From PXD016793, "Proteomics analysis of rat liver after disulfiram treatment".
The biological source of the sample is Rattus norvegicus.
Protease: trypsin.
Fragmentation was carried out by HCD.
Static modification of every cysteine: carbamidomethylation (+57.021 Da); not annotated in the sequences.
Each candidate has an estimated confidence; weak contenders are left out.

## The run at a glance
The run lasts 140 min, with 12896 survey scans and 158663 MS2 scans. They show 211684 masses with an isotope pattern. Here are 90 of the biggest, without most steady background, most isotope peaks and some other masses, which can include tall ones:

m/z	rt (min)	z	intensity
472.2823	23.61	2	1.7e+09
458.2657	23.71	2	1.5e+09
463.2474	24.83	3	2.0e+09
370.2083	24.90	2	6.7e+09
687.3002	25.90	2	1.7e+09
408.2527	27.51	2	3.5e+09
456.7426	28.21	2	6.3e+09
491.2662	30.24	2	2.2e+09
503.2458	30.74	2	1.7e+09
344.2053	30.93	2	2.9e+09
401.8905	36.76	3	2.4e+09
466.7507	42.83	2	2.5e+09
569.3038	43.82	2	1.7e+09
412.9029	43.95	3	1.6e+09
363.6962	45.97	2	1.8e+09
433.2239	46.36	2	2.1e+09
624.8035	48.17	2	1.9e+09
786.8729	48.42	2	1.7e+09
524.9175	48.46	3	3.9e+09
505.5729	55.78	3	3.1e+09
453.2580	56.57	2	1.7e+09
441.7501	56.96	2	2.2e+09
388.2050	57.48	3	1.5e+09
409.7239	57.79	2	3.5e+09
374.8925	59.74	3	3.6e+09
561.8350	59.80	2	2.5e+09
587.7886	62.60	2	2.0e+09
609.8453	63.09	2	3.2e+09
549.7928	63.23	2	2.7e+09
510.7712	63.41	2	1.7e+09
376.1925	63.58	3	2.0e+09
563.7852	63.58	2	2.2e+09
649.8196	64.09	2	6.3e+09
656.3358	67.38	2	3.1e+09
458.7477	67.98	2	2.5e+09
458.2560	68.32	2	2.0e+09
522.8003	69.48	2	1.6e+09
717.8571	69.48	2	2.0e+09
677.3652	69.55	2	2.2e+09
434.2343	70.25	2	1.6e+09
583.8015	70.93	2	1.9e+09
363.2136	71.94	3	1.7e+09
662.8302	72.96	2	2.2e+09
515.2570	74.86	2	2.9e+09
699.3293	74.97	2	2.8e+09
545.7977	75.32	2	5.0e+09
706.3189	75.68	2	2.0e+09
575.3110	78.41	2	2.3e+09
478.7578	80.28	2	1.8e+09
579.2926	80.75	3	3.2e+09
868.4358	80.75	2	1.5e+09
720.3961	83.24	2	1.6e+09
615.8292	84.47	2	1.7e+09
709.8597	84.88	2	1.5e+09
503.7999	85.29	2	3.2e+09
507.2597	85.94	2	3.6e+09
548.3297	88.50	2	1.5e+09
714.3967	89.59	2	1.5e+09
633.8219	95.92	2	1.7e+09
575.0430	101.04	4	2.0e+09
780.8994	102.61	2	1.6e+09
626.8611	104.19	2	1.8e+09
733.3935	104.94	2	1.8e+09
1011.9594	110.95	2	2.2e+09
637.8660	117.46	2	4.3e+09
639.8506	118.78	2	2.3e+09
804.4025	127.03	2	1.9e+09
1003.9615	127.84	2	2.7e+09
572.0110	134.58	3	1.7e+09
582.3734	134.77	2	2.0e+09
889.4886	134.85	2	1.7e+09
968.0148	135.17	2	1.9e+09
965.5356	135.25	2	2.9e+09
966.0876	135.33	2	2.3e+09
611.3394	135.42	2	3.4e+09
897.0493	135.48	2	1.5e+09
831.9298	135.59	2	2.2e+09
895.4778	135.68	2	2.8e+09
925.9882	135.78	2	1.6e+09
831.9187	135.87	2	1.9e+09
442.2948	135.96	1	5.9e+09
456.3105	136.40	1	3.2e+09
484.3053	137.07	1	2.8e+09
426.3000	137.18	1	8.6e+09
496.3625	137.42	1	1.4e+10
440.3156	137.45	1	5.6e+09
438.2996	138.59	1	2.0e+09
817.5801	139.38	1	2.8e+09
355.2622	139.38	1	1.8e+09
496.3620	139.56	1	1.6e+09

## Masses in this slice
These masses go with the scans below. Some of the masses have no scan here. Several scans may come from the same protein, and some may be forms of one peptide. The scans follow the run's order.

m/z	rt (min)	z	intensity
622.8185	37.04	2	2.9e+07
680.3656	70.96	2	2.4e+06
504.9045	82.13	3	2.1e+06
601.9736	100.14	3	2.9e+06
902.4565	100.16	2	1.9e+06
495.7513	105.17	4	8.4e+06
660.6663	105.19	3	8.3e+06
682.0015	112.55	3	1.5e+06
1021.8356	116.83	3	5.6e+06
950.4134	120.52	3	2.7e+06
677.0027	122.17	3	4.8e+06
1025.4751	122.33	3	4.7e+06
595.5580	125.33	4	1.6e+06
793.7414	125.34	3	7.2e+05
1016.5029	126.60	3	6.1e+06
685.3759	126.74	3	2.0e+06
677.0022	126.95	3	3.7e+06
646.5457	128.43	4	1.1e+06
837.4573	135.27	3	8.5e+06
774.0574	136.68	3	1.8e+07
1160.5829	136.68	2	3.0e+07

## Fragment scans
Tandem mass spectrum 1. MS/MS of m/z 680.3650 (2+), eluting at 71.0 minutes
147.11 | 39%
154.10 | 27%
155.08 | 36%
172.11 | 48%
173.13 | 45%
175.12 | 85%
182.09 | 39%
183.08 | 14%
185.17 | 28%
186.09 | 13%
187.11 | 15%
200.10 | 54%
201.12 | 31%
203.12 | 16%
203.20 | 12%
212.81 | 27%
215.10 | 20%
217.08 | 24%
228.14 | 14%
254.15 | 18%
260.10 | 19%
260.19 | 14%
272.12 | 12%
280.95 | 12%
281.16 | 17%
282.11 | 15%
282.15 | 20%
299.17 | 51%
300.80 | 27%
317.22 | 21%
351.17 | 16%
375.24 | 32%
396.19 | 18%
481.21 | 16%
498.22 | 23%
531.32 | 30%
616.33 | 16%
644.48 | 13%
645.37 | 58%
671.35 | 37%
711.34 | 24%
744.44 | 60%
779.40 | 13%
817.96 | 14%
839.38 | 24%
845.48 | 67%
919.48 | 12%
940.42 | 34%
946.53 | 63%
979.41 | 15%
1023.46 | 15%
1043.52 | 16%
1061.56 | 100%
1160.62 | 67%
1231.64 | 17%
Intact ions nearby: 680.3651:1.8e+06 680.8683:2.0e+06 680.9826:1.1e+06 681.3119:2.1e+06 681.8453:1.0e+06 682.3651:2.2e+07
Match: QAVDTTVNGVSIR
Assignment confidence: very high, 99%
Protein: Inter-alpha-trypsin inhibitor heavy chain H1 (Itih1, B2RYM3)
Interpreted peaks:
ion	m/z
a2+	172.11
TV-CO internal	173.13
y1+	175.12
b2-H2O+	182.09
b2-NH3+	183.08
VS internal	187.11
b2+	200.10
TV internal	201.12
VD internal	215.10
DT internal	217.08
b3-H2O+	281.16
b3-NH3+	282.15
b3+	299.17
y3+	375.24
b4-H2O+	396.19
b5-NH3+	498.22
y5+	531.32
y12++	616.33
y6+	645.37
precursor-H2O++	671.35
y7+	744.44
y8+	845.48
y9+	946.53
y10+	1061.56
y11+	1160.62

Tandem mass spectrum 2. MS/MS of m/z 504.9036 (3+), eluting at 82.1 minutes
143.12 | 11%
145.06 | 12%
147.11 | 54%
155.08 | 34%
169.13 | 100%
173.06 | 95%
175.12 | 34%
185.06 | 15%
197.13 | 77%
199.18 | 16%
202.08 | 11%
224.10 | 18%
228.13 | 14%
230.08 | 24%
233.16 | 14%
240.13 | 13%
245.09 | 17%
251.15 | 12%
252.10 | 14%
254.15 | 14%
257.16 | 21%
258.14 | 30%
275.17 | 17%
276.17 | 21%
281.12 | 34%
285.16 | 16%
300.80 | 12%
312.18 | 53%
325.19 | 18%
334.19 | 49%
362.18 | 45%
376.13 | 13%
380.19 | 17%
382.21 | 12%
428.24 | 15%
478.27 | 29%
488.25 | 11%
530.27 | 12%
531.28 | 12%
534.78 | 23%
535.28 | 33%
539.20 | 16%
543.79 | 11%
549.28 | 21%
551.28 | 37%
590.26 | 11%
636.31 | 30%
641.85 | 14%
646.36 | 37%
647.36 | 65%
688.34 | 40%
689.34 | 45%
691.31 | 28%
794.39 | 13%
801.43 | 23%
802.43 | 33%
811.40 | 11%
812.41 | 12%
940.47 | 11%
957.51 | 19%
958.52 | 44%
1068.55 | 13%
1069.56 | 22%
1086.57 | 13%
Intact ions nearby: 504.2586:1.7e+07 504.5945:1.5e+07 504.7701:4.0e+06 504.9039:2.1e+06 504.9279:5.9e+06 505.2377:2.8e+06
Match: PM(ox)MYVALTYDHR
Assignment confidence: moderate, 65%
Other possibilities: P(ox)MMYVALTYDHR [very low, 5%]
Positional isomers that this scan does not fully resolve.
Protein: Dihydrolipoyllysine-residue succinyltransferase component of 2-oxoglutarate dehydrogenase complex, mitochondrial (Dlst, Q01205), if the peptide is right
Interpreted peaks (first sequence):
ion	m/z
y1+	175.12
b2+	245.09
y2+	312.18
b3+	376.13
b4+	539.20
y4+	590.26
y5+	691.31

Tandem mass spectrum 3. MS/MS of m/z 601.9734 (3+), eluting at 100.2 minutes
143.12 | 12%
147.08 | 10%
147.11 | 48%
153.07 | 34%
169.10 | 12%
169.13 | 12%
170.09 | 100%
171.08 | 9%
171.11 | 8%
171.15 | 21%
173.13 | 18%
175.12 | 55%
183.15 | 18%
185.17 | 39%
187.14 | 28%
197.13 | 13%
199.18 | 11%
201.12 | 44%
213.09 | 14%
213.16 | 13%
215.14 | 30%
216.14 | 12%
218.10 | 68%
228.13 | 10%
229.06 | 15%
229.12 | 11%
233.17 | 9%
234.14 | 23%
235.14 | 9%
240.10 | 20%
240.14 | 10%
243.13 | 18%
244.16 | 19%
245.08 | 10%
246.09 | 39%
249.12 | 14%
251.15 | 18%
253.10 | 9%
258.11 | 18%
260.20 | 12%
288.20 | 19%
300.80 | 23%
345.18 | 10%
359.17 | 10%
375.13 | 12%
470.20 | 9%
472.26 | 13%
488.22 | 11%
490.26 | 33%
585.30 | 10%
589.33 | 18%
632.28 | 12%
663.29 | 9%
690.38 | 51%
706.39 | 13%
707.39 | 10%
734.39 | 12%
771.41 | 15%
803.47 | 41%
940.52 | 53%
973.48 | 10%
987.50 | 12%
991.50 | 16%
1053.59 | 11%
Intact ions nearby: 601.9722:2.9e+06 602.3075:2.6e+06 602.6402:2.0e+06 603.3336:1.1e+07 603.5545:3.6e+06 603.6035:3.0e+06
Match: NMEQFTIHITVGAQSK
Assignment confidence: very high, 99%
Protein: Inter-alpha-trypsin inhibitor heavy chain H1 (Itih1, B2RYM3)
Interpreted peaks:
ion	m/z
y1+	147.11
y2-H2O+	216.14
a2+	218.10
VGA internal	228.13
b2-NH3+	229.06
y2+	234.14
b2+	246.09
y3-NH3+	345.18
b3+	375.13
y5-H2O+	472.26
y5+	490.26
y6+	589.33
y7+	690.38
y13-H2O++	706.39
y14-NH3++	771.41
y8+	803.47
y9+	940.52
y10+	1053.59

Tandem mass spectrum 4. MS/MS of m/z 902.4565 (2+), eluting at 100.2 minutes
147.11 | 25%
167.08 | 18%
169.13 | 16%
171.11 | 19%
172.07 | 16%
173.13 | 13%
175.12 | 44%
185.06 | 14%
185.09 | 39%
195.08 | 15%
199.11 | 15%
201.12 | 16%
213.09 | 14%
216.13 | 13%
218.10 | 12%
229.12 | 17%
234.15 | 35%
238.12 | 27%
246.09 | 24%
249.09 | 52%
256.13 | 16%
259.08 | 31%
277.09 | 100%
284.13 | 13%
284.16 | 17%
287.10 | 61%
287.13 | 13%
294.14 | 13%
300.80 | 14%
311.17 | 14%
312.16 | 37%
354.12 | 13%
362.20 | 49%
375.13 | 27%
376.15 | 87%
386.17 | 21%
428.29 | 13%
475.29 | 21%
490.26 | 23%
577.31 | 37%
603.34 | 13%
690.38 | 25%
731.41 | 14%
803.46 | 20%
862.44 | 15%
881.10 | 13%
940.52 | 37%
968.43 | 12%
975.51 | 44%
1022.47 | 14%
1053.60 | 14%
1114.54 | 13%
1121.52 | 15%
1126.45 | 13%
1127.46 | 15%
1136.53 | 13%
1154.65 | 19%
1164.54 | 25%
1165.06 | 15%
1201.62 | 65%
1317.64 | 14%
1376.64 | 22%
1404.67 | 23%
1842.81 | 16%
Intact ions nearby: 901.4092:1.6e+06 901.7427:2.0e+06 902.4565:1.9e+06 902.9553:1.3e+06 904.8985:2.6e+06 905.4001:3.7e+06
The same neutral mass as scan 3, at another charge and at about the same time. Shared peaks include that scan's b3+, y1+, y2+, y5+, y7+, y8+, y9+ and y10+.
Match: NMEQFTIHITVGAQSK
Assignment confidence: very high, 99%
Protein: Inter-alpha-trypsin inhibitor heavy chain H1 (Itih1, B2RYM3)
Interpreted peaks:
ion	m/z
y1+	147.11
y2-H2O+	216.13
a2+	218.10
y2+	234.15
b2+	246.09
y3+	362.20
b3+	375.13
y5+	490.26
y7+	690.38
y8+	803.46
y9+	940.52
y10+	1053.60
b9+	1114.54
y11+	1154.65
Probably mixed in: M(ox)EVGPTMVGDEHSDPELMQQLGASK, 3+, precursor 901.40. Ions: b2+ 277.09, b3+ 376.15, y5+ 475.29, y6+ 603.34, y7+ 731.41, y11+ 1201.62

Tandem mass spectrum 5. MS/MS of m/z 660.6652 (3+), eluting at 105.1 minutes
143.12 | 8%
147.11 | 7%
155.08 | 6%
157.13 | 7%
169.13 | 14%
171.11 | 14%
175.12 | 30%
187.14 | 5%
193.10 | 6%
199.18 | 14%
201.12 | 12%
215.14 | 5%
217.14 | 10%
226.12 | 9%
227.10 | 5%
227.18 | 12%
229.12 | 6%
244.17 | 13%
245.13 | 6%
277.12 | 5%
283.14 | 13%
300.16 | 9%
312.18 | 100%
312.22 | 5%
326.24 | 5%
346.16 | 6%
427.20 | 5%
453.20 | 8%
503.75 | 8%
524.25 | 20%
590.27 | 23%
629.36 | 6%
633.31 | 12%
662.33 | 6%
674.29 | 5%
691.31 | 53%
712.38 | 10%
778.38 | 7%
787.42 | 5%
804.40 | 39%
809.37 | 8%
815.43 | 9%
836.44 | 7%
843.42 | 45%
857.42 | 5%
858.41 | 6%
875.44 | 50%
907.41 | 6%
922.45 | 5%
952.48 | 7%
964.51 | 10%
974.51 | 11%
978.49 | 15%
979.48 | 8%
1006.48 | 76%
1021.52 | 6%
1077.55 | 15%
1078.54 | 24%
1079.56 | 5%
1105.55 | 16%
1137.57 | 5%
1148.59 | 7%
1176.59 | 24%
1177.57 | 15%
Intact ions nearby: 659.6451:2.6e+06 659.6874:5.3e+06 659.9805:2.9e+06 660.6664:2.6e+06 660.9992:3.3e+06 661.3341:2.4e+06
Match: VEVRPMMYVALTYDHR
Assignment confidence: very high, 99%
Protein: Dihydrolipoyllysine-residue succinyltransferase component of 2-oxoglutarate dehydrogenase complex, mitochondrial (Dlst, Q01205)
Interpreted peaks:
ion	m/z
VA-CO internal	143.12
VA internal	171.11
y1+	175.12
LT-CO internal	187.14
a2+	201.12
LT internal	215.14
b2+	229.12
y2+	312.18
y5++	346.16
y3+	427.20
b8++	503.75
y4+	590.27
y5-NH3+	674.29
y5+	691.31
b6+	712.38
y6+	804.40
a7+	815.43
b7+	843.42
y7-H2O+	857.42
y7-NH3+	858.41
y7+	875.44
y8+	974.51
a8+	978.49
b8+	1006.48
b9+	1105.55
y9+	1137.57
b10+	1176.59

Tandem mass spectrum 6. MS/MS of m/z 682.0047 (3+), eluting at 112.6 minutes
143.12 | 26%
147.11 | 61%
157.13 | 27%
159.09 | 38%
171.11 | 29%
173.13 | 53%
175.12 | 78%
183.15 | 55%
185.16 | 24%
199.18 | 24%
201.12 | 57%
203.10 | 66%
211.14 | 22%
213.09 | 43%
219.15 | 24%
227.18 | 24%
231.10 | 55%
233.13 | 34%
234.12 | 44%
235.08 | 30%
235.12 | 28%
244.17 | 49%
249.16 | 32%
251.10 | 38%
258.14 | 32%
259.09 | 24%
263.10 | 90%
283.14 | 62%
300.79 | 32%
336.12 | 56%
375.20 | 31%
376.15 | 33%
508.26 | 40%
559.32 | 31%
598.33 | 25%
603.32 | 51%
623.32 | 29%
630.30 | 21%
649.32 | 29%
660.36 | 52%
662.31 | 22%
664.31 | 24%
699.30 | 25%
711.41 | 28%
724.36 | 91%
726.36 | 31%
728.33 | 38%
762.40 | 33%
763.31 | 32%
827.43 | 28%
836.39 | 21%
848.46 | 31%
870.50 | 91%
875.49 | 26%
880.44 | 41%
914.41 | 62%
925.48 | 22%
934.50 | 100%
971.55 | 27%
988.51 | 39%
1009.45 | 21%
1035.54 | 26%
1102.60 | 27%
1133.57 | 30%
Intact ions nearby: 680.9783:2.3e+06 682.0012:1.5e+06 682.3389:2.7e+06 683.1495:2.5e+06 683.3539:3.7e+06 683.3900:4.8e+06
Match: M(ox)SLDYHFVTPLTSM(ox)TIR
Assignment confidence: high, 90%
Protein: Inter-alpha-trypsin inhibitor heavy chain H1 (Itih1, B2RYM3)
Interpreted peaks:
ion	m/z
y1+	175.12
b2+	235.08
y5+	623.32
y6-CH4SO+	660.36
y6+	724.36
b6+	763.31
y8-CH4SO+	870.50
y8+	934.50
y9-CH4SO+	971.55
b8+	1009.45
y9+	1035.54

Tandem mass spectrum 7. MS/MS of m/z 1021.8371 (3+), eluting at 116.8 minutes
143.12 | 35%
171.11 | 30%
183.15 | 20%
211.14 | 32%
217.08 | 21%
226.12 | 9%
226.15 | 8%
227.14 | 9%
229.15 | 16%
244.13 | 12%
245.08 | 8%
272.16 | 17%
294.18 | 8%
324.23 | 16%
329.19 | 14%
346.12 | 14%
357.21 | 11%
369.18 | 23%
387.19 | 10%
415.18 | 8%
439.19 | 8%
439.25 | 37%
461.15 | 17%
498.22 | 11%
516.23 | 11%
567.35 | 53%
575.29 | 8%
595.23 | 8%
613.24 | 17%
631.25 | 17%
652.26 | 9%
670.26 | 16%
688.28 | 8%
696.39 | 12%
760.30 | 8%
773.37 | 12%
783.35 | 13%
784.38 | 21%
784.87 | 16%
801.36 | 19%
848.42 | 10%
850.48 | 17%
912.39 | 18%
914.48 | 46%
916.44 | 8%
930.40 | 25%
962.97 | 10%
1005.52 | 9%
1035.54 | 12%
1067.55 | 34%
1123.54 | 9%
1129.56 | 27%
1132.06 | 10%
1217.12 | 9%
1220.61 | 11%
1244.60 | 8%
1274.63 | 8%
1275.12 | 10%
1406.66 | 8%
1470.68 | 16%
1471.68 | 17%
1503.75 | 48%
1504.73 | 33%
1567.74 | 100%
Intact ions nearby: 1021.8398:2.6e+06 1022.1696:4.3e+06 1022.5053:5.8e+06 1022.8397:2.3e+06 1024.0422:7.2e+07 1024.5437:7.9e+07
Match: GLTDEDGLEPIIDKPPEDSQPLEM(ox)VGPR
Assignment confidence: very high, 99%
Protein: Inter-alpha-trypsin inhibitor heavy chain H1 (Itih1, B2RYM3)
Interpreted peaks:
ion	m/z
a2+	143.12
b2+	171.11
PI-CO internal	183.15
PI internal	211.14
TD internal	217.08
QP internal	226.12
KP internal	226.15
DK internal	244.13
DE internal	245.08
b3+	272.16
PII internal	324.23
y3+	329.19
TDE internal	346.12
IDK internal	357.21
b4-H2O+	369.18
b4+	387.19
EDGL internal	415.18
PIID internal	439.25
TDED internal	461.15
b5-H2O+	498.22
b5+	516.23
PIIDK internal	567.35
y5+	575.29
b6-H2O+	613.24
b6+	631.25
b7-H2O+	670.26
b7+	688.28
a8+	773.37
b8-H2O+	783.35
y14++	784.38
b8+	801.36
y15++	848.42
y8-CH4SO+	850.48
b9-H2O+	912.39
y8+	914.48
b9+	930.40
y19++	1067.55
y20-NH3++	1123.54
y10+	1129.56
y20++	1132.06
y22++	1217.12
y11+	1244.60
y23++	1274.63
y13+	1470.68
y13+ M+1	1471.68
y27++	1503.75
y14+	1567.74

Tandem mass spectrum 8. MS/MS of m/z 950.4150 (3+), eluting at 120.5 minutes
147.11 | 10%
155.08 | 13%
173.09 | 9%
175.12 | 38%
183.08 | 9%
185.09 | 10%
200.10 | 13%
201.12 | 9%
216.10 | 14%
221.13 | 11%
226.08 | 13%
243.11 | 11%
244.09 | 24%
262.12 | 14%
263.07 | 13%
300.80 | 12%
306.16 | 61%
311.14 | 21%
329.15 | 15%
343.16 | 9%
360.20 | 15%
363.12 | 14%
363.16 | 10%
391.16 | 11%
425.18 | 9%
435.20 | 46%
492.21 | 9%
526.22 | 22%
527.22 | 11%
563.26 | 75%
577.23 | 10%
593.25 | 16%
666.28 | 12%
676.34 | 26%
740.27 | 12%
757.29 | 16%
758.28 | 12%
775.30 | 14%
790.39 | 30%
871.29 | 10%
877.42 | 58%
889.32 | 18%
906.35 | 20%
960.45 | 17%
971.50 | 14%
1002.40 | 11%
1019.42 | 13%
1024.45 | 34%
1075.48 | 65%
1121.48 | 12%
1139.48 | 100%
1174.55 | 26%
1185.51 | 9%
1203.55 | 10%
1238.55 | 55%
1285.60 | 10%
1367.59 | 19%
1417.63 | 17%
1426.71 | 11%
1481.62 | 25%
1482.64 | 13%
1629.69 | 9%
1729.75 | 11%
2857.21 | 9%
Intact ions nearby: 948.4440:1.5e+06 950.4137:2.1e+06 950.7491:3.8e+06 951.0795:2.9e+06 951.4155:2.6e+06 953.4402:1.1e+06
Match: EAQNTCAMLTTFNEVDM(ox)SNIQEMR
Assignment confidence: very high, 99%
Protein: Dihydrolipoyllysine-residue succinyltransferase component of 2-oxoglutarate dehydrogenase complex, mitochondrial (Dlst, Q01205)
Interpreted peaks:
ion	m/z
a2+	173.09
y1+	175.12
b2-H2O+	183.08
AQ internal	200.10
NT internal	216.10
NE-H2O internal	226.08
QN internal	243.11
NE internal	244.09
FN internal	262.12
DM(ox) internal	263.07
y2+	306.16
b3-H2O+	311.14
b3+	329.15
NEV internal	343.16
CAM internal	363.12
TFN internal	363.16
FNE internal	391.16
b4-H2O+	425.18
y3+	435.20
TFNE internal	492.21
b5-H2O+	526.22
y4+	563.26
y5+	676.34
b7-H2O+	757.29
b7-NH3+	758.28
b7+	775.30
y6+	790.39
y7+	877.42
b8-NH3+	889.32
b8+	906.35
y8-CH4SO+	960.45
b9-NH3+	1002.40
b9+	1019.42
y8+	1024.45
y9-CH4SO+	1075.48
y9-H2O+	1121.48
y9+	1139.48
y10-CH4SO+	1174.55
y10+	1238.55
y11+	1367.59
y12-CH4SO+	1417.63
y12+	1481.62
b13+	1482.64
y14+	1729.75

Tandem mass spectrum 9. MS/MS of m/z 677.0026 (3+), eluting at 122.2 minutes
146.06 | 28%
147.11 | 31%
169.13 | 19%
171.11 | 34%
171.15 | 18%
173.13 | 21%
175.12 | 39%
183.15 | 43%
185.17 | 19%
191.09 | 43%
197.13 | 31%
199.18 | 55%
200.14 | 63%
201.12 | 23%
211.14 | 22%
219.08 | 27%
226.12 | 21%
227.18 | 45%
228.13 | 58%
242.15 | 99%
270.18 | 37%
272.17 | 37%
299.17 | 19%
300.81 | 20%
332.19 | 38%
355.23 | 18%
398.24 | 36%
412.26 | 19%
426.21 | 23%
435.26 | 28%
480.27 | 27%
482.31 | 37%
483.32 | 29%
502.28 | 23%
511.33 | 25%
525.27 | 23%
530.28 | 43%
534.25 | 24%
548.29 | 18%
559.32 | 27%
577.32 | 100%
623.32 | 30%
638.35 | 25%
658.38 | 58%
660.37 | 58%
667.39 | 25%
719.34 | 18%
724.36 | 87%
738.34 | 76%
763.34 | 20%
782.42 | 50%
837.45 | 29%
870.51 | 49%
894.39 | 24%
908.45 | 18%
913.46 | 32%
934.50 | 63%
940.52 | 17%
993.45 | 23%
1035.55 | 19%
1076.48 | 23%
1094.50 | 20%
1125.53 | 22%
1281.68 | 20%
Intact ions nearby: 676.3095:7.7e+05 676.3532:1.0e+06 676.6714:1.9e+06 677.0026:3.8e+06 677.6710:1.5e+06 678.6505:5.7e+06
Match: MSLDYHFVTPLTSM(ox)TIR as its M+1 isotope
Assignment confidence: very high, 99%
Protein: Inter-alpha-trypsin inhibitor heavy chain H1 (Itih1, B2RYM3)
Interpreted peaks:
ion	m/z
y1+	175.12
a2+	191.09
b2+	219.08
y5-CH4SO+	559.32
y5+	623.32
y6-CH4SO+	660.37
y6+	724.36
y13-H2O++	782.42
y7+	837.45
y8-CH4SO+	870.51
b7+	894.39
y8+	934.50
b8+	993.45
y9+	1035.55
b9-H2O+	1076.48
b9+	1094.50
y11+	1281.68

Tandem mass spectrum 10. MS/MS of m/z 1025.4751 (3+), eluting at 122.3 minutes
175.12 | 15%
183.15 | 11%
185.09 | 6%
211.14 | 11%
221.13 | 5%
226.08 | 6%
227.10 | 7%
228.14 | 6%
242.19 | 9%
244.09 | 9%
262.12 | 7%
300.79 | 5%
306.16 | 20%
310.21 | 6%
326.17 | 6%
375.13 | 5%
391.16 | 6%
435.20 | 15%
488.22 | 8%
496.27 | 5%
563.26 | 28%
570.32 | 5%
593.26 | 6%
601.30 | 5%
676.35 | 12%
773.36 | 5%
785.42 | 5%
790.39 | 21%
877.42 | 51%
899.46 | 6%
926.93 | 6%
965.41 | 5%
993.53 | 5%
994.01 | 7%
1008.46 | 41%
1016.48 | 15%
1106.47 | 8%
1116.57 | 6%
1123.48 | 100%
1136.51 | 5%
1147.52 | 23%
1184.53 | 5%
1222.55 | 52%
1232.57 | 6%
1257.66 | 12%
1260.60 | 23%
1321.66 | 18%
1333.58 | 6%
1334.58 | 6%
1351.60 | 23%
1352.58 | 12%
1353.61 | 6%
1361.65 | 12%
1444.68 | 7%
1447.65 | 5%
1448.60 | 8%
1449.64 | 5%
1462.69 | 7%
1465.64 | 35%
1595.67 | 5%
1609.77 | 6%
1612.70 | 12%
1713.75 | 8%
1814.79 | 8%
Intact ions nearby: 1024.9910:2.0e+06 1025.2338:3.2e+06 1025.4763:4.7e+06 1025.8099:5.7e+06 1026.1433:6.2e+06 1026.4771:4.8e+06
Against scan 8, the neutral mass is about 225.18 Da heavier. Recurring here: that scan's y1+, y2+, y3+, y4+, y5+, y6+ and y7+.
Match: LKEAQNTCAMLTTFNEVDMSNIQEMR
Assignment confidence: very high, 99%
Protein: Dihydrolipoyllysine-residue succinyltransferase component of 2-oxoglutarate dehydrogenase complex, mitochondrial (Dlst, Q01205)
Interpreted peaks:
ion	m/z
y1+	175.12
NE-H2O internal	226.08
NI internal	228.14
b2+	242.19
NE internal	244.09
FN internal	262.12
y2+	306.16
FNE internal	391.16
y3+	435.20
y4+	563.26
b5+	570.32
y5+	676.35
y6-NH3+	773.36
b7+	785.42
y6+	790.39
y7+	877.42
b16++	926.93
y8+	1008.46
b9+	1016.48
y9+	1123.48
b10+	1147.52
y10+	1222.55
b11+	1260.60
y11-H2O+	1333.58
y11-NH3+	1334.58
y11+	1351.60
y23++	1352.58
b12+	1361.65
b13-H2O+	1444.68
b13+	1462.69
y12+	1465.64
y13-NH3+	1595.67
b14+	1609.77
y13+	1612.70
y14+	1713.75
y15+	1814.79
Probably mixed in: DMAGLLKPAACTM(ox)LVSSLR, 2+, precursor 1025.53. Ions: b4+ 375.13, b5+ 488.22, b6+ 601.30, y12+ 1321.66

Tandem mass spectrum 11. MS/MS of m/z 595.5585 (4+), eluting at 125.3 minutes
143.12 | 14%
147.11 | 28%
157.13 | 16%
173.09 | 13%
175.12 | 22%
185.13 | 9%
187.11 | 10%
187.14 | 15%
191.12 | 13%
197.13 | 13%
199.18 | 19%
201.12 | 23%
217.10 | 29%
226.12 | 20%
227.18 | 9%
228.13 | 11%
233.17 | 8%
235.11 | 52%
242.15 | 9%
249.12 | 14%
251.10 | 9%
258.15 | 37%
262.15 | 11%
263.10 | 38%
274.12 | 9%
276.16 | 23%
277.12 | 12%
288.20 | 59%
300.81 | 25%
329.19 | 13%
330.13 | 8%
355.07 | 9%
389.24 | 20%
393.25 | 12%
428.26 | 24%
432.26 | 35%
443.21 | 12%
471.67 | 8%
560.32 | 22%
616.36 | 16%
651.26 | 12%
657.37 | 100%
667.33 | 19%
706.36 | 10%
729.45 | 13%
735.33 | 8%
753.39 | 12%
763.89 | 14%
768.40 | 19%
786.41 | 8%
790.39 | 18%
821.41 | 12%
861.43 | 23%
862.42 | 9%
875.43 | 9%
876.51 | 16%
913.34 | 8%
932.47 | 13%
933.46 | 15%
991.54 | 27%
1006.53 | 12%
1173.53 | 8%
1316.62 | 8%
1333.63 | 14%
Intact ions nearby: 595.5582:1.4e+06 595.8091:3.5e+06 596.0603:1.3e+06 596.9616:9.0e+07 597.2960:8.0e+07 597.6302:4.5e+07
Match: QLVHHFEIDVDIFEPQGISR
Assignment confidence: high, 90%
Protein: Inter-alpha-trypsin inhibitor heavy chain H1 (Itih1, B2RYM3)
Interpreted peaks:
ion	m/z
y1+	175.12
b2+	242.15
GIS internal	258.15
y2+	262.15
y6++	329.19
DVD internal	330.13
y4+	432.26
IDVD internal	443.21
y5+	560.32
y6+	657.37
b11++	667.33
y7-H2O+	768.40
y7+	786.41
b11-NH3+	1316.62
b11+	1333.63

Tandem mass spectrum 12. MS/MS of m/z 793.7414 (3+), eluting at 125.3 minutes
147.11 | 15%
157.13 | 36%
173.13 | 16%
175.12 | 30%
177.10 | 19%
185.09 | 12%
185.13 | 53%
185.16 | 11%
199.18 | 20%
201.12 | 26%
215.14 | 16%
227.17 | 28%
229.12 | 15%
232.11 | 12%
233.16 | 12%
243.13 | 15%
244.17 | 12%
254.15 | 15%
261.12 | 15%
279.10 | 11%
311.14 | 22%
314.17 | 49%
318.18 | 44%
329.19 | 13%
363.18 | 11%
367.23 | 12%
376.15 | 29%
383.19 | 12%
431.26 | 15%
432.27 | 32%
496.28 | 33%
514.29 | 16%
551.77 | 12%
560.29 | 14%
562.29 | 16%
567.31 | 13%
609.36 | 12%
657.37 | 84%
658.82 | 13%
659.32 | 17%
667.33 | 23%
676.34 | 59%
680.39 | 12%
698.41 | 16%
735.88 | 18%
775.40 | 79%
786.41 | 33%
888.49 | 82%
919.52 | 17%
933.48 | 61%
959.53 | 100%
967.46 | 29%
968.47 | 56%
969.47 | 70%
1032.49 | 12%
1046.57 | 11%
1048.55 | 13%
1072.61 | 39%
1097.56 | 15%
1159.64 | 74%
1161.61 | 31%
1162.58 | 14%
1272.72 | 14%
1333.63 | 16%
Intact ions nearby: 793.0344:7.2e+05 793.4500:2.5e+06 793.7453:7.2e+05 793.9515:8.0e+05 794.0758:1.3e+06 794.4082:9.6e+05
The same neutral mass as scan 11, at another charge and at about the same time. The peaks in common include that scan's b11+, b11++, y1+, y6+, y6++ and y7+.
Match: QLVHHFEIDVDIFEPQGISR
Assignment confidence: high, 90%
Protein: Inter-alpha-trypsin inhibitor heavy chain H1 (Itih1, B2RYM3)
Interpreted peaks:
ion	m/z
y1+	175.12
y6++	329.19
b9-NH3++	551.77
b9++	560.29
y6+	657.37
b11-NH3++	658.82
b11-NH3++ M+1	659.32
b11++	667.33
y13-H2O++	735.88
y7+	786.41
y8+	933.48
y9+	1046.57
y10+	1161.61
b11+	1333.63

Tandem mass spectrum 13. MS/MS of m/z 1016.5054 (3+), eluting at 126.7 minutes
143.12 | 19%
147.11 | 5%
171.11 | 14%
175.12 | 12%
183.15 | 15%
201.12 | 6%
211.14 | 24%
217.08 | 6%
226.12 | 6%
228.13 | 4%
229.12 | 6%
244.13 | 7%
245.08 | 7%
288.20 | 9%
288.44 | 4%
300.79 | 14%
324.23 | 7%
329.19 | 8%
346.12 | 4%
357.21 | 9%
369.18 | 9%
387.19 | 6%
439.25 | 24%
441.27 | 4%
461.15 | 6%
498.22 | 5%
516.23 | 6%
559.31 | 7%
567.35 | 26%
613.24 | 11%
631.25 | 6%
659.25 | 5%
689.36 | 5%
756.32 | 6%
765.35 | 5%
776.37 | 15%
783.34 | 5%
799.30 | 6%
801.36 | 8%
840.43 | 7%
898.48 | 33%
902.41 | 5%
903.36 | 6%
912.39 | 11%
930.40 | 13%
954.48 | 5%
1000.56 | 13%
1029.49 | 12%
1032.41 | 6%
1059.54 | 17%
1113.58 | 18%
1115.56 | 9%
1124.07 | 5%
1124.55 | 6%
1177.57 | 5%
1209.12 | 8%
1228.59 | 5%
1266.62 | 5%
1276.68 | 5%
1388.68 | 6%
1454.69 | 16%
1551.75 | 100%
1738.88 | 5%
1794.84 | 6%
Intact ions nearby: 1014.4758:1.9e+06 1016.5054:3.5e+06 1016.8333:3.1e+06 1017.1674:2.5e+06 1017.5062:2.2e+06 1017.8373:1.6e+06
Compared with scan 7, this peptide measures about 16.00 Da lighter. The peaks in common include that scan's b2+, b4+, b5+, b6+, b8+, b9+ and y3+. Shifted by that mass: that scan's y5+ to 559.31, y8+ to 898.48, y10+ to 1113.58, y11+ to 1228.59, y13+ to 1454.69.
Match: GLTDEDGLEPIIDKPPEDSQPLEMVGPR
Assignment confidence: very high, 99%
Protein: Inter-alpha-trypsin inhibitor heavy chain H1 (Itih1, B2RYM3)
Interpreted peaks:
ion	m/z
a2+	143.12
b2+	171.11
y1+	175.12
PI-CO internal	183.15
ID-CO internal	201.12
PI internal	211.14
TD internal	217.08
QP internal	226.12
ID internal	229.12
DK internal	244.13
DE internal	245.08
PII internal	324.23
y3+	329.19
TDE internal	346.12
IDK internal	357.21
b4-H2O+	369.18
b4+	387.19
PIID internal	439.25
TDED internal	461.15
b5-H2O+	498.22
b5+	516.23
y5+	559.31
PIIDK internal	567.35
b6-H2O+	613.24
b6+	631.25
y14++	776.37
b8-H2O+	783.34
b8+	801.36
y15++	840.43
y8+	898.48
a9+	902.41
b9-H2O+	912.39
b9+	930.40
y17++	954.48
y19++	1059.54
y10+	1113.58
y20-NH3++	1115.56
y20++	1124.07
y22++	1209.12
y11+	1228.59
y23++	1266.62
b26++	1388.68
y13+	1454.69
y14+	1551.75
y16+	1794.84

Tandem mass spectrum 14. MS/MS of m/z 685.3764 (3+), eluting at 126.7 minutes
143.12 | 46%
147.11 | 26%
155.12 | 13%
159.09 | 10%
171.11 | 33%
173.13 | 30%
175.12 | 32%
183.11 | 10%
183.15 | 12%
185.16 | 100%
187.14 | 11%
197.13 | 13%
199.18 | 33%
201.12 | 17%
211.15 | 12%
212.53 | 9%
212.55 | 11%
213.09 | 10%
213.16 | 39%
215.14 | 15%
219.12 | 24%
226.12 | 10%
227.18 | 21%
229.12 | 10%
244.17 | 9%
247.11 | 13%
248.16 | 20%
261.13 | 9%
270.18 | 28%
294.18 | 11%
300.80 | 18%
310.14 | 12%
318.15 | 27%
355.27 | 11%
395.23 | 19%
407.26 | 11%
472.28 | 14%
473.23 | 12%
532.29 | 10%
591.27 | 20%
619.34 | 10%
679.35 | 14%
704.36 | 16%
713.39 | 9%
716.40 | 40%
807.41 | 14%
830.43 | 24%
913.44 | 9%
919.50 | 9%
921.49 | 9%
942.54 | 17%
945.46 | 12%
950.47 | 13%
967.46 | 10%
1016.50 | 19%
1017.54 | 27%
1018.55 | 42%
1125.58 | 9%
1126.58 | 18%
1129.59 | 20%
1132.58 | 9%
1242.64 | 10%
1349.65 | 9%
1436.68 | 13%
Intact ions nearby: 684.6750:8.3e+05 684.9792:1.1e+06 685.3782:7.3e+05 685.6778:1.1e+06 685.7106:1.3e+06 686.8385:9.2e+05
Match: VIGLEGDKILADNPPDIFK
Assignment confidence: very high, 99%
Protein: Mitochondrial inner membrane protease subunit (rCG_27139, A6HNX7)
Interpreted peaks:
ion	m/z
y1+	147.11
a2+	185.16
b2+	213.16
b3+	270.18
y2+	294.18
PPD internal	310.14
KIL internal	355.27
y3+	407.26
y8++	473.23
y5+	619.34
y6+	716.40
y17++	921.49
y8+	945.46
y9+	1016.50
y10+	1129.59

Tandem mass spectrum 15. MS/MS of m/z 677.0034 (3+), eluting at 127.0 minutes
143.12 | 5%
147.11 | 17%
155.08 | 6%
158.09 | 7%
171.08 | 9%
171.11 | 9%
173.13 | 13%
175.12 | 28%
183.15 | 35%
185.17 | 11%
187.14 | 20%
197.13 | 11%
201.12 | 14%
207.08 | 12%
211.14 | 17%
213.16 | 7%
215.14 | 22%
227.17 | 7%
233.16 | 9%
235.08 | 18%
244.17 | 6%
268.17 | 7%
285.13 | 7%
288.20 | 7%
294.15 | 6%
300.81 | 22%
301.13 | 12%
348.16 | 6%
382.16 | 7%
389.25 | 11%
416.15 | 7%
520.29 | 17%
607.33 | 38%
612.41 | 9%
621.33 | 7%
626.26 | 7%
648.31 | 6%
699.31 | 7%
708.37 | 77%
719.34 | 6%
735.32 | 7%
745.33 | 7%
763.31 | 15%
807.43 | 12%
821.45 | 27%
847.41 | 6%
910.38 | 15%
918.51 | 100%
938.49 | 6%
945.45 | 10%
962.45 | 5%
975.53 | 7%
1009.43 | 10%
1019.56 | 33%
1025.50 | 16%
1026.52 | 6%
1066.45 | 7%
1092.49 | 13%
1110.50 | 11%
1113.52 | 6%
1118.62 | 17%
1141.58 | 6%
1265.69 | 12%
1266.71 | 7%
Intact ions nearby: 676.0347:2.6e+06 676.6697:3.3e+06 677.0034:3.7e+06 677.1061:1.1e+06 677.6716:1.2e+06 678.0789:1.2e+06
Match: M(ox)SLDYHFVTPLTSMTIR as its M+1 isotope
Assignment confidence: very high, 99%
Protein: Inter-alpha-trypsin inhibitor heavy chain H1 (Itih1, B2RYM3)
Interpreted peaks:
ion	m/z
y1-NH3+	158.09
b2-CH4SO+	171.08
SL-CO internal	173.13
y1+	175.12
PL-CO internal	183.15
LT-CO internal	187.14
LT-H2O internal	197.13
SL internal	201.12
a2+	207.08
PL internal	211.14
LT internal	215.14
b2+	235.08
HF internal	285.13
y2+	288.20
YH internal	301.13
b3+	348.16
b6++	382.16
y3+	389.25
y4+	520.29
y5+	607.33
b5+	626.26
b6-CH4SO+	699.31
y6+	708.37
b6+	763.31
y7+	821.45
b7+	910.38
y8+	918.51
b8-CH4SO+	945.45
b8+	1009.43
y9+	1019.56
b9-H2O+	1092.49
b9+	1110.50
y10+	1118.62
y11+	1265.69

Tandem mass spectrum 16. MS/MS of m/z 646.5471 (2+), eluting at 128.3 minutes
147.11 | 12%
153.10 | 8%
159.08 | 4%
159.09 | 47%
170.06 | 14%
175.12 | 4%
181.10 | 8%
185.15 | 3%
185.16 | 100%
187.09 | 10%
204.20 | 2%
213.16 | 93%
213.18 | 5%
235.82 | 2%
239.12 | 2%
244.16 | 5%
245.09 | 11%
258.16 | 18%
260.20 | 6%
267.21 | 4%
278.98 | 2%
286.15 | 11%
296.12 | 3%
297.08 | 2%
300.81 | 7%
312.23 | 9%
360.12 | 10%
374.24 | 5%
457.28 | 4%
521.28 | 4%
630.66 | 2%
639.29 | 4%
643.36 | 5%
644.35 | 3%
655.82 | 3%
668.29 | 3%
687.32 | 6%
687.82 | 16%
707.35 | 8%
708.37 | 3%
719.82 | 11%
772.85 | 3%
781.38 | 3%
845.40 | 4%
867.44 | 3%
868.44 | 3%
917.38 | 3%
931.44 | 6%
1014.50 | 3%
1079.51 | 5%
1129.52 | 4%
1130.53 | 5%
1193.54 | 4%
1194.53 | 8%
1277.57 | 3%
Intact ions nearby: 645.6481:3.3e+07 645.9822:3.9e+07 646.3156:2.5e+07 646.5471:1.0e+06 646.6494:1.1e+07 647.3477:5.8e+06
Match: unknown

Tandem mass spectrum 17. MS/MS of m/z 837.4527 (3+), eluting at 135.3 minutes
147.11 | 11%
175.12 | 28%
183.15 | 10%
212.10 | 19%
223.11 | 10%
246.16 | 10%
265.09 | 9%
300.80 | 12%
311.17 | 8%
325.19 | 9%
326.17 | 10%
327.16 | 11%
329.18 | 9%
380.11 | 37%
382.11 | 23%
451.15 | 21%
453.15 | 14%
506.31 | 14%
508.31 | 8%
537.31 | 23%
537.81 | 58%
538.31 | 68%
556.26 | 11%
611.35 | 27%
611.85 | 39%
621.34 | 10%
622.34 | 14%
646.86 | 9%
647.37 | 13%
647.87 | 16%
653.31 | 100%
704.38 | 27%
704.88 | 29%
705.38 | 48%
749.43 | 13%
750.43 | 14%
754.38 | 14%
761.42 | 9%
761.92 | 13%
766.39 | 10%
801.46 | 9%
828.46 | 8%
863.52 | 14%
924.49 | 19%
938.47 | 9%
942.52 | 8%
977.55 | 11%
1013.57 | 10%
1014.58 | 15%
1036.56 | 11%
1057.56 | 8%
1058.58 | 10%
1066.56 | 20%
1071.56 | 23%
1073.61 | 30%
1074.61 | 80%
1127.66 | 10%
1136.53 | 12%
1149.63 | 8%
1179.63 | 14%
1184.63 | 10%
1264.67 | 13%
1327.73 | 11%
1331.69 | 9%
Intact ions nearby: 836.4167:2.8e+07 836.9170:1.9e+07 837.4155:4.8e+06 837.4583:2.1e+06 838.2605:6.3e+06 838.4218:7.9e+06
Match: LSQLKDFSFLFLFGIHDQVQK
Assignment confidence: high, 90%
Protein: Lysosomal acid phosphatase (Acp2, P20611)
Interpreted peaks:
ion	m/z
y1+	147.11
b3-H2O+	311.17
b3+	329.18
y6+	754.38
y8+	924.49
b9+	1066.56
y9+	1071.56
b10+	1179.63
y10+	1184.63

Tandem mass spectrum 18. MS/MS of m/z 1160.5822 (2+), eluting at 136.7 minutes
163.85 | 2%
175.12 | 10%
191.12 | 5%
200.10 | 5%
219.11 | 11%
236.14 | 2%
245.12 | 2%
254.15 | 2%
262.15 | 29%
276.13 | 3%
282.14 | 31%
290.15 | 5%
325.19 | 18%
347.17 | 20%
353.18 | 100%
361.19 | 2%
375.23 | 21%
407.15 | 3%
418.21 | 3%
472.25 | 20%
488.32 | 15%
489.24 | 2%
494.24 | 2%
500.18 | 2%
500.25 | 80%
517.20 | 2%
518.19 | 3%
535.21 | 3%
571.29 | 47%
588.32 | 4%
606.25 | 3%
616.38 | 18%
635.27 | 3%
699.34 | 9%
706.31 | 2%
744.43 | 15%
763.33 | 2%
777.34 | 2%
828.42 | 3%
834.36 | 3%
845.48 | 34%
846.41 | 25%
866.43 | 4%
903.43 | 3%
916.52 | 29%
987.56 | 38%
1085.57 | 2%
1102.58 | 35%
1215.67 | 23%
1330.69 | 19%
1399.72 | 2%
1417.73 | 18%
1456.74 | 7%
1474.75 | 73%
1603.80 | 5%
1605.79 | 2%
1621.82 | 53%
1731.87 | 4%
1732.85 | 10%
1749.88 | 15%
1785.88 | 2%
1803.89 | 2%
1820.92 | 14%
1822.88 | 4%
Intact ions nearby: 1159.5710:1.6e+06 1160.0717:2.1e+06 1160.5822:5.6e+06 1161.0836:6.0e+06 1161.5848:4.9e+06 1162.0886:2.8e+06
Match: QM(ox)VDVKENYQSTLPKAEAPR
Assignment confidence: high, 90%
Protein: Neurotrophin-3 (Ntf3, P18280)
Interpreted peaks:
ion	m/z
y1+	175.12
a3+	347.17
y4+	472.25
b6-H2O+	699.34
b7+	846.41
y13-H2O+	1456.74
y13+	1474.75
y14+	1603.80
y15+	1731.87

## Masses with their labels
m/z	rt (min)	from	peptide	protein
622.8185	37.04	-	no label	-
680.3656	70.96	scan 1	QAVDTTVNGVSIR	Itih1
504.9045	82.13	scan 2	PM(ox)MYVALTYDHR (uncertain)	Dlst, if the peptide is right
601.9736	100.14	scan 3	NMEQFTIHITVGAQSK	Itih1
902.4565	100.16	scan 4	NMEQFTIHITVGAQSK	Itih1
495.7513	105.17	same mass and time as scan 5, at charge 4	VEVRPMMYVALTYDHR	Dlst
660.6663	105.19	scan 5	VEVRPMMYVALTYDHR	Dlst
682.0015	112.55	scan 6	M(ox)SLDYHFVTPLTSM(ox)TIR	Itih1
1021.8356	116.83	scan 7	GLTDEDGLEPIIDKPPEDSQPLEM(ox)VGPR	Itih1
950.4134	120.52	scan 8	EAQNTCAMLTTFNEVDM(ox)SNIQEMR	Dlst
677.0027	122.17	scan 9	MSLDYHFVTPLTSM(ox)TIR as its M+1 isotope	Itih1
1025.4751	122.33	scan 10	LKEAQNTCAMLTTFNEVDMSNIQEMR	Dlst
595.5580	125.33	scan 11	QLVHHFEIDVDIFEPQGISR	Itih1
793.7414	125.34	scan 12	QLVHHFEIDVDIFEPQGISR	Itih1
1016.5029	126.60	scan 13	GLTDEDGLEPIIDKPPEDSQPLEMVGPR	Itih1
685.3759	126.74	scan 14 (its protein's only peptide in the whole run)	VIGLEGDKILADNPPDIFK	Mitochondrial inner membrane protease subunit (A6HNX7) (rests on one peptide)
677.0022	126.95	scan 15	M(ox)SLDYHFVTPLTSMTIR as its M+1 isotope	Itih1
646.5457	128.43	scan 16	no label	-
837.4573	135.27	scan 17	LSQLKDFSFLFLFGIHDQVQK	Acp2
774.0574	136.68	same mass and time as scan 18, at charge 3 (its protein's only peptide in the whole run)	QM(ox)VDVKENYQSTLPKAEAPR	Ntf3 (rests on one peptide)
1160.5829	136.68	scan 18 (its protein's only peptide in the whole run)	QM(ox)VDVKENYQSTLPKAEAPR	Ntf3 (rests on one peptide)

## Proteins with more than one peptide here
- Scans 1, 3, 4, 6, 7, 9, 11, 12, 13 and 15: 5 peptides of Inter-alpha-trypsin inhibitor heavy chain H1 (Itih1, B2RYM3). These scans cover residues 36-48, 136-151, 179-198 and 590-634 of its 904 residues.
- Scans 5, 8 and 10: 3 peptides of Dihydrolipoyllysine-residue succinyltransferase component of 2-oxoglutarate dehydrogenase complex, mitochondrial (Dlst, Q01205). These scans cover residues 239-264 and 411-426 of its 454 residues. Scan 2 may belong here too.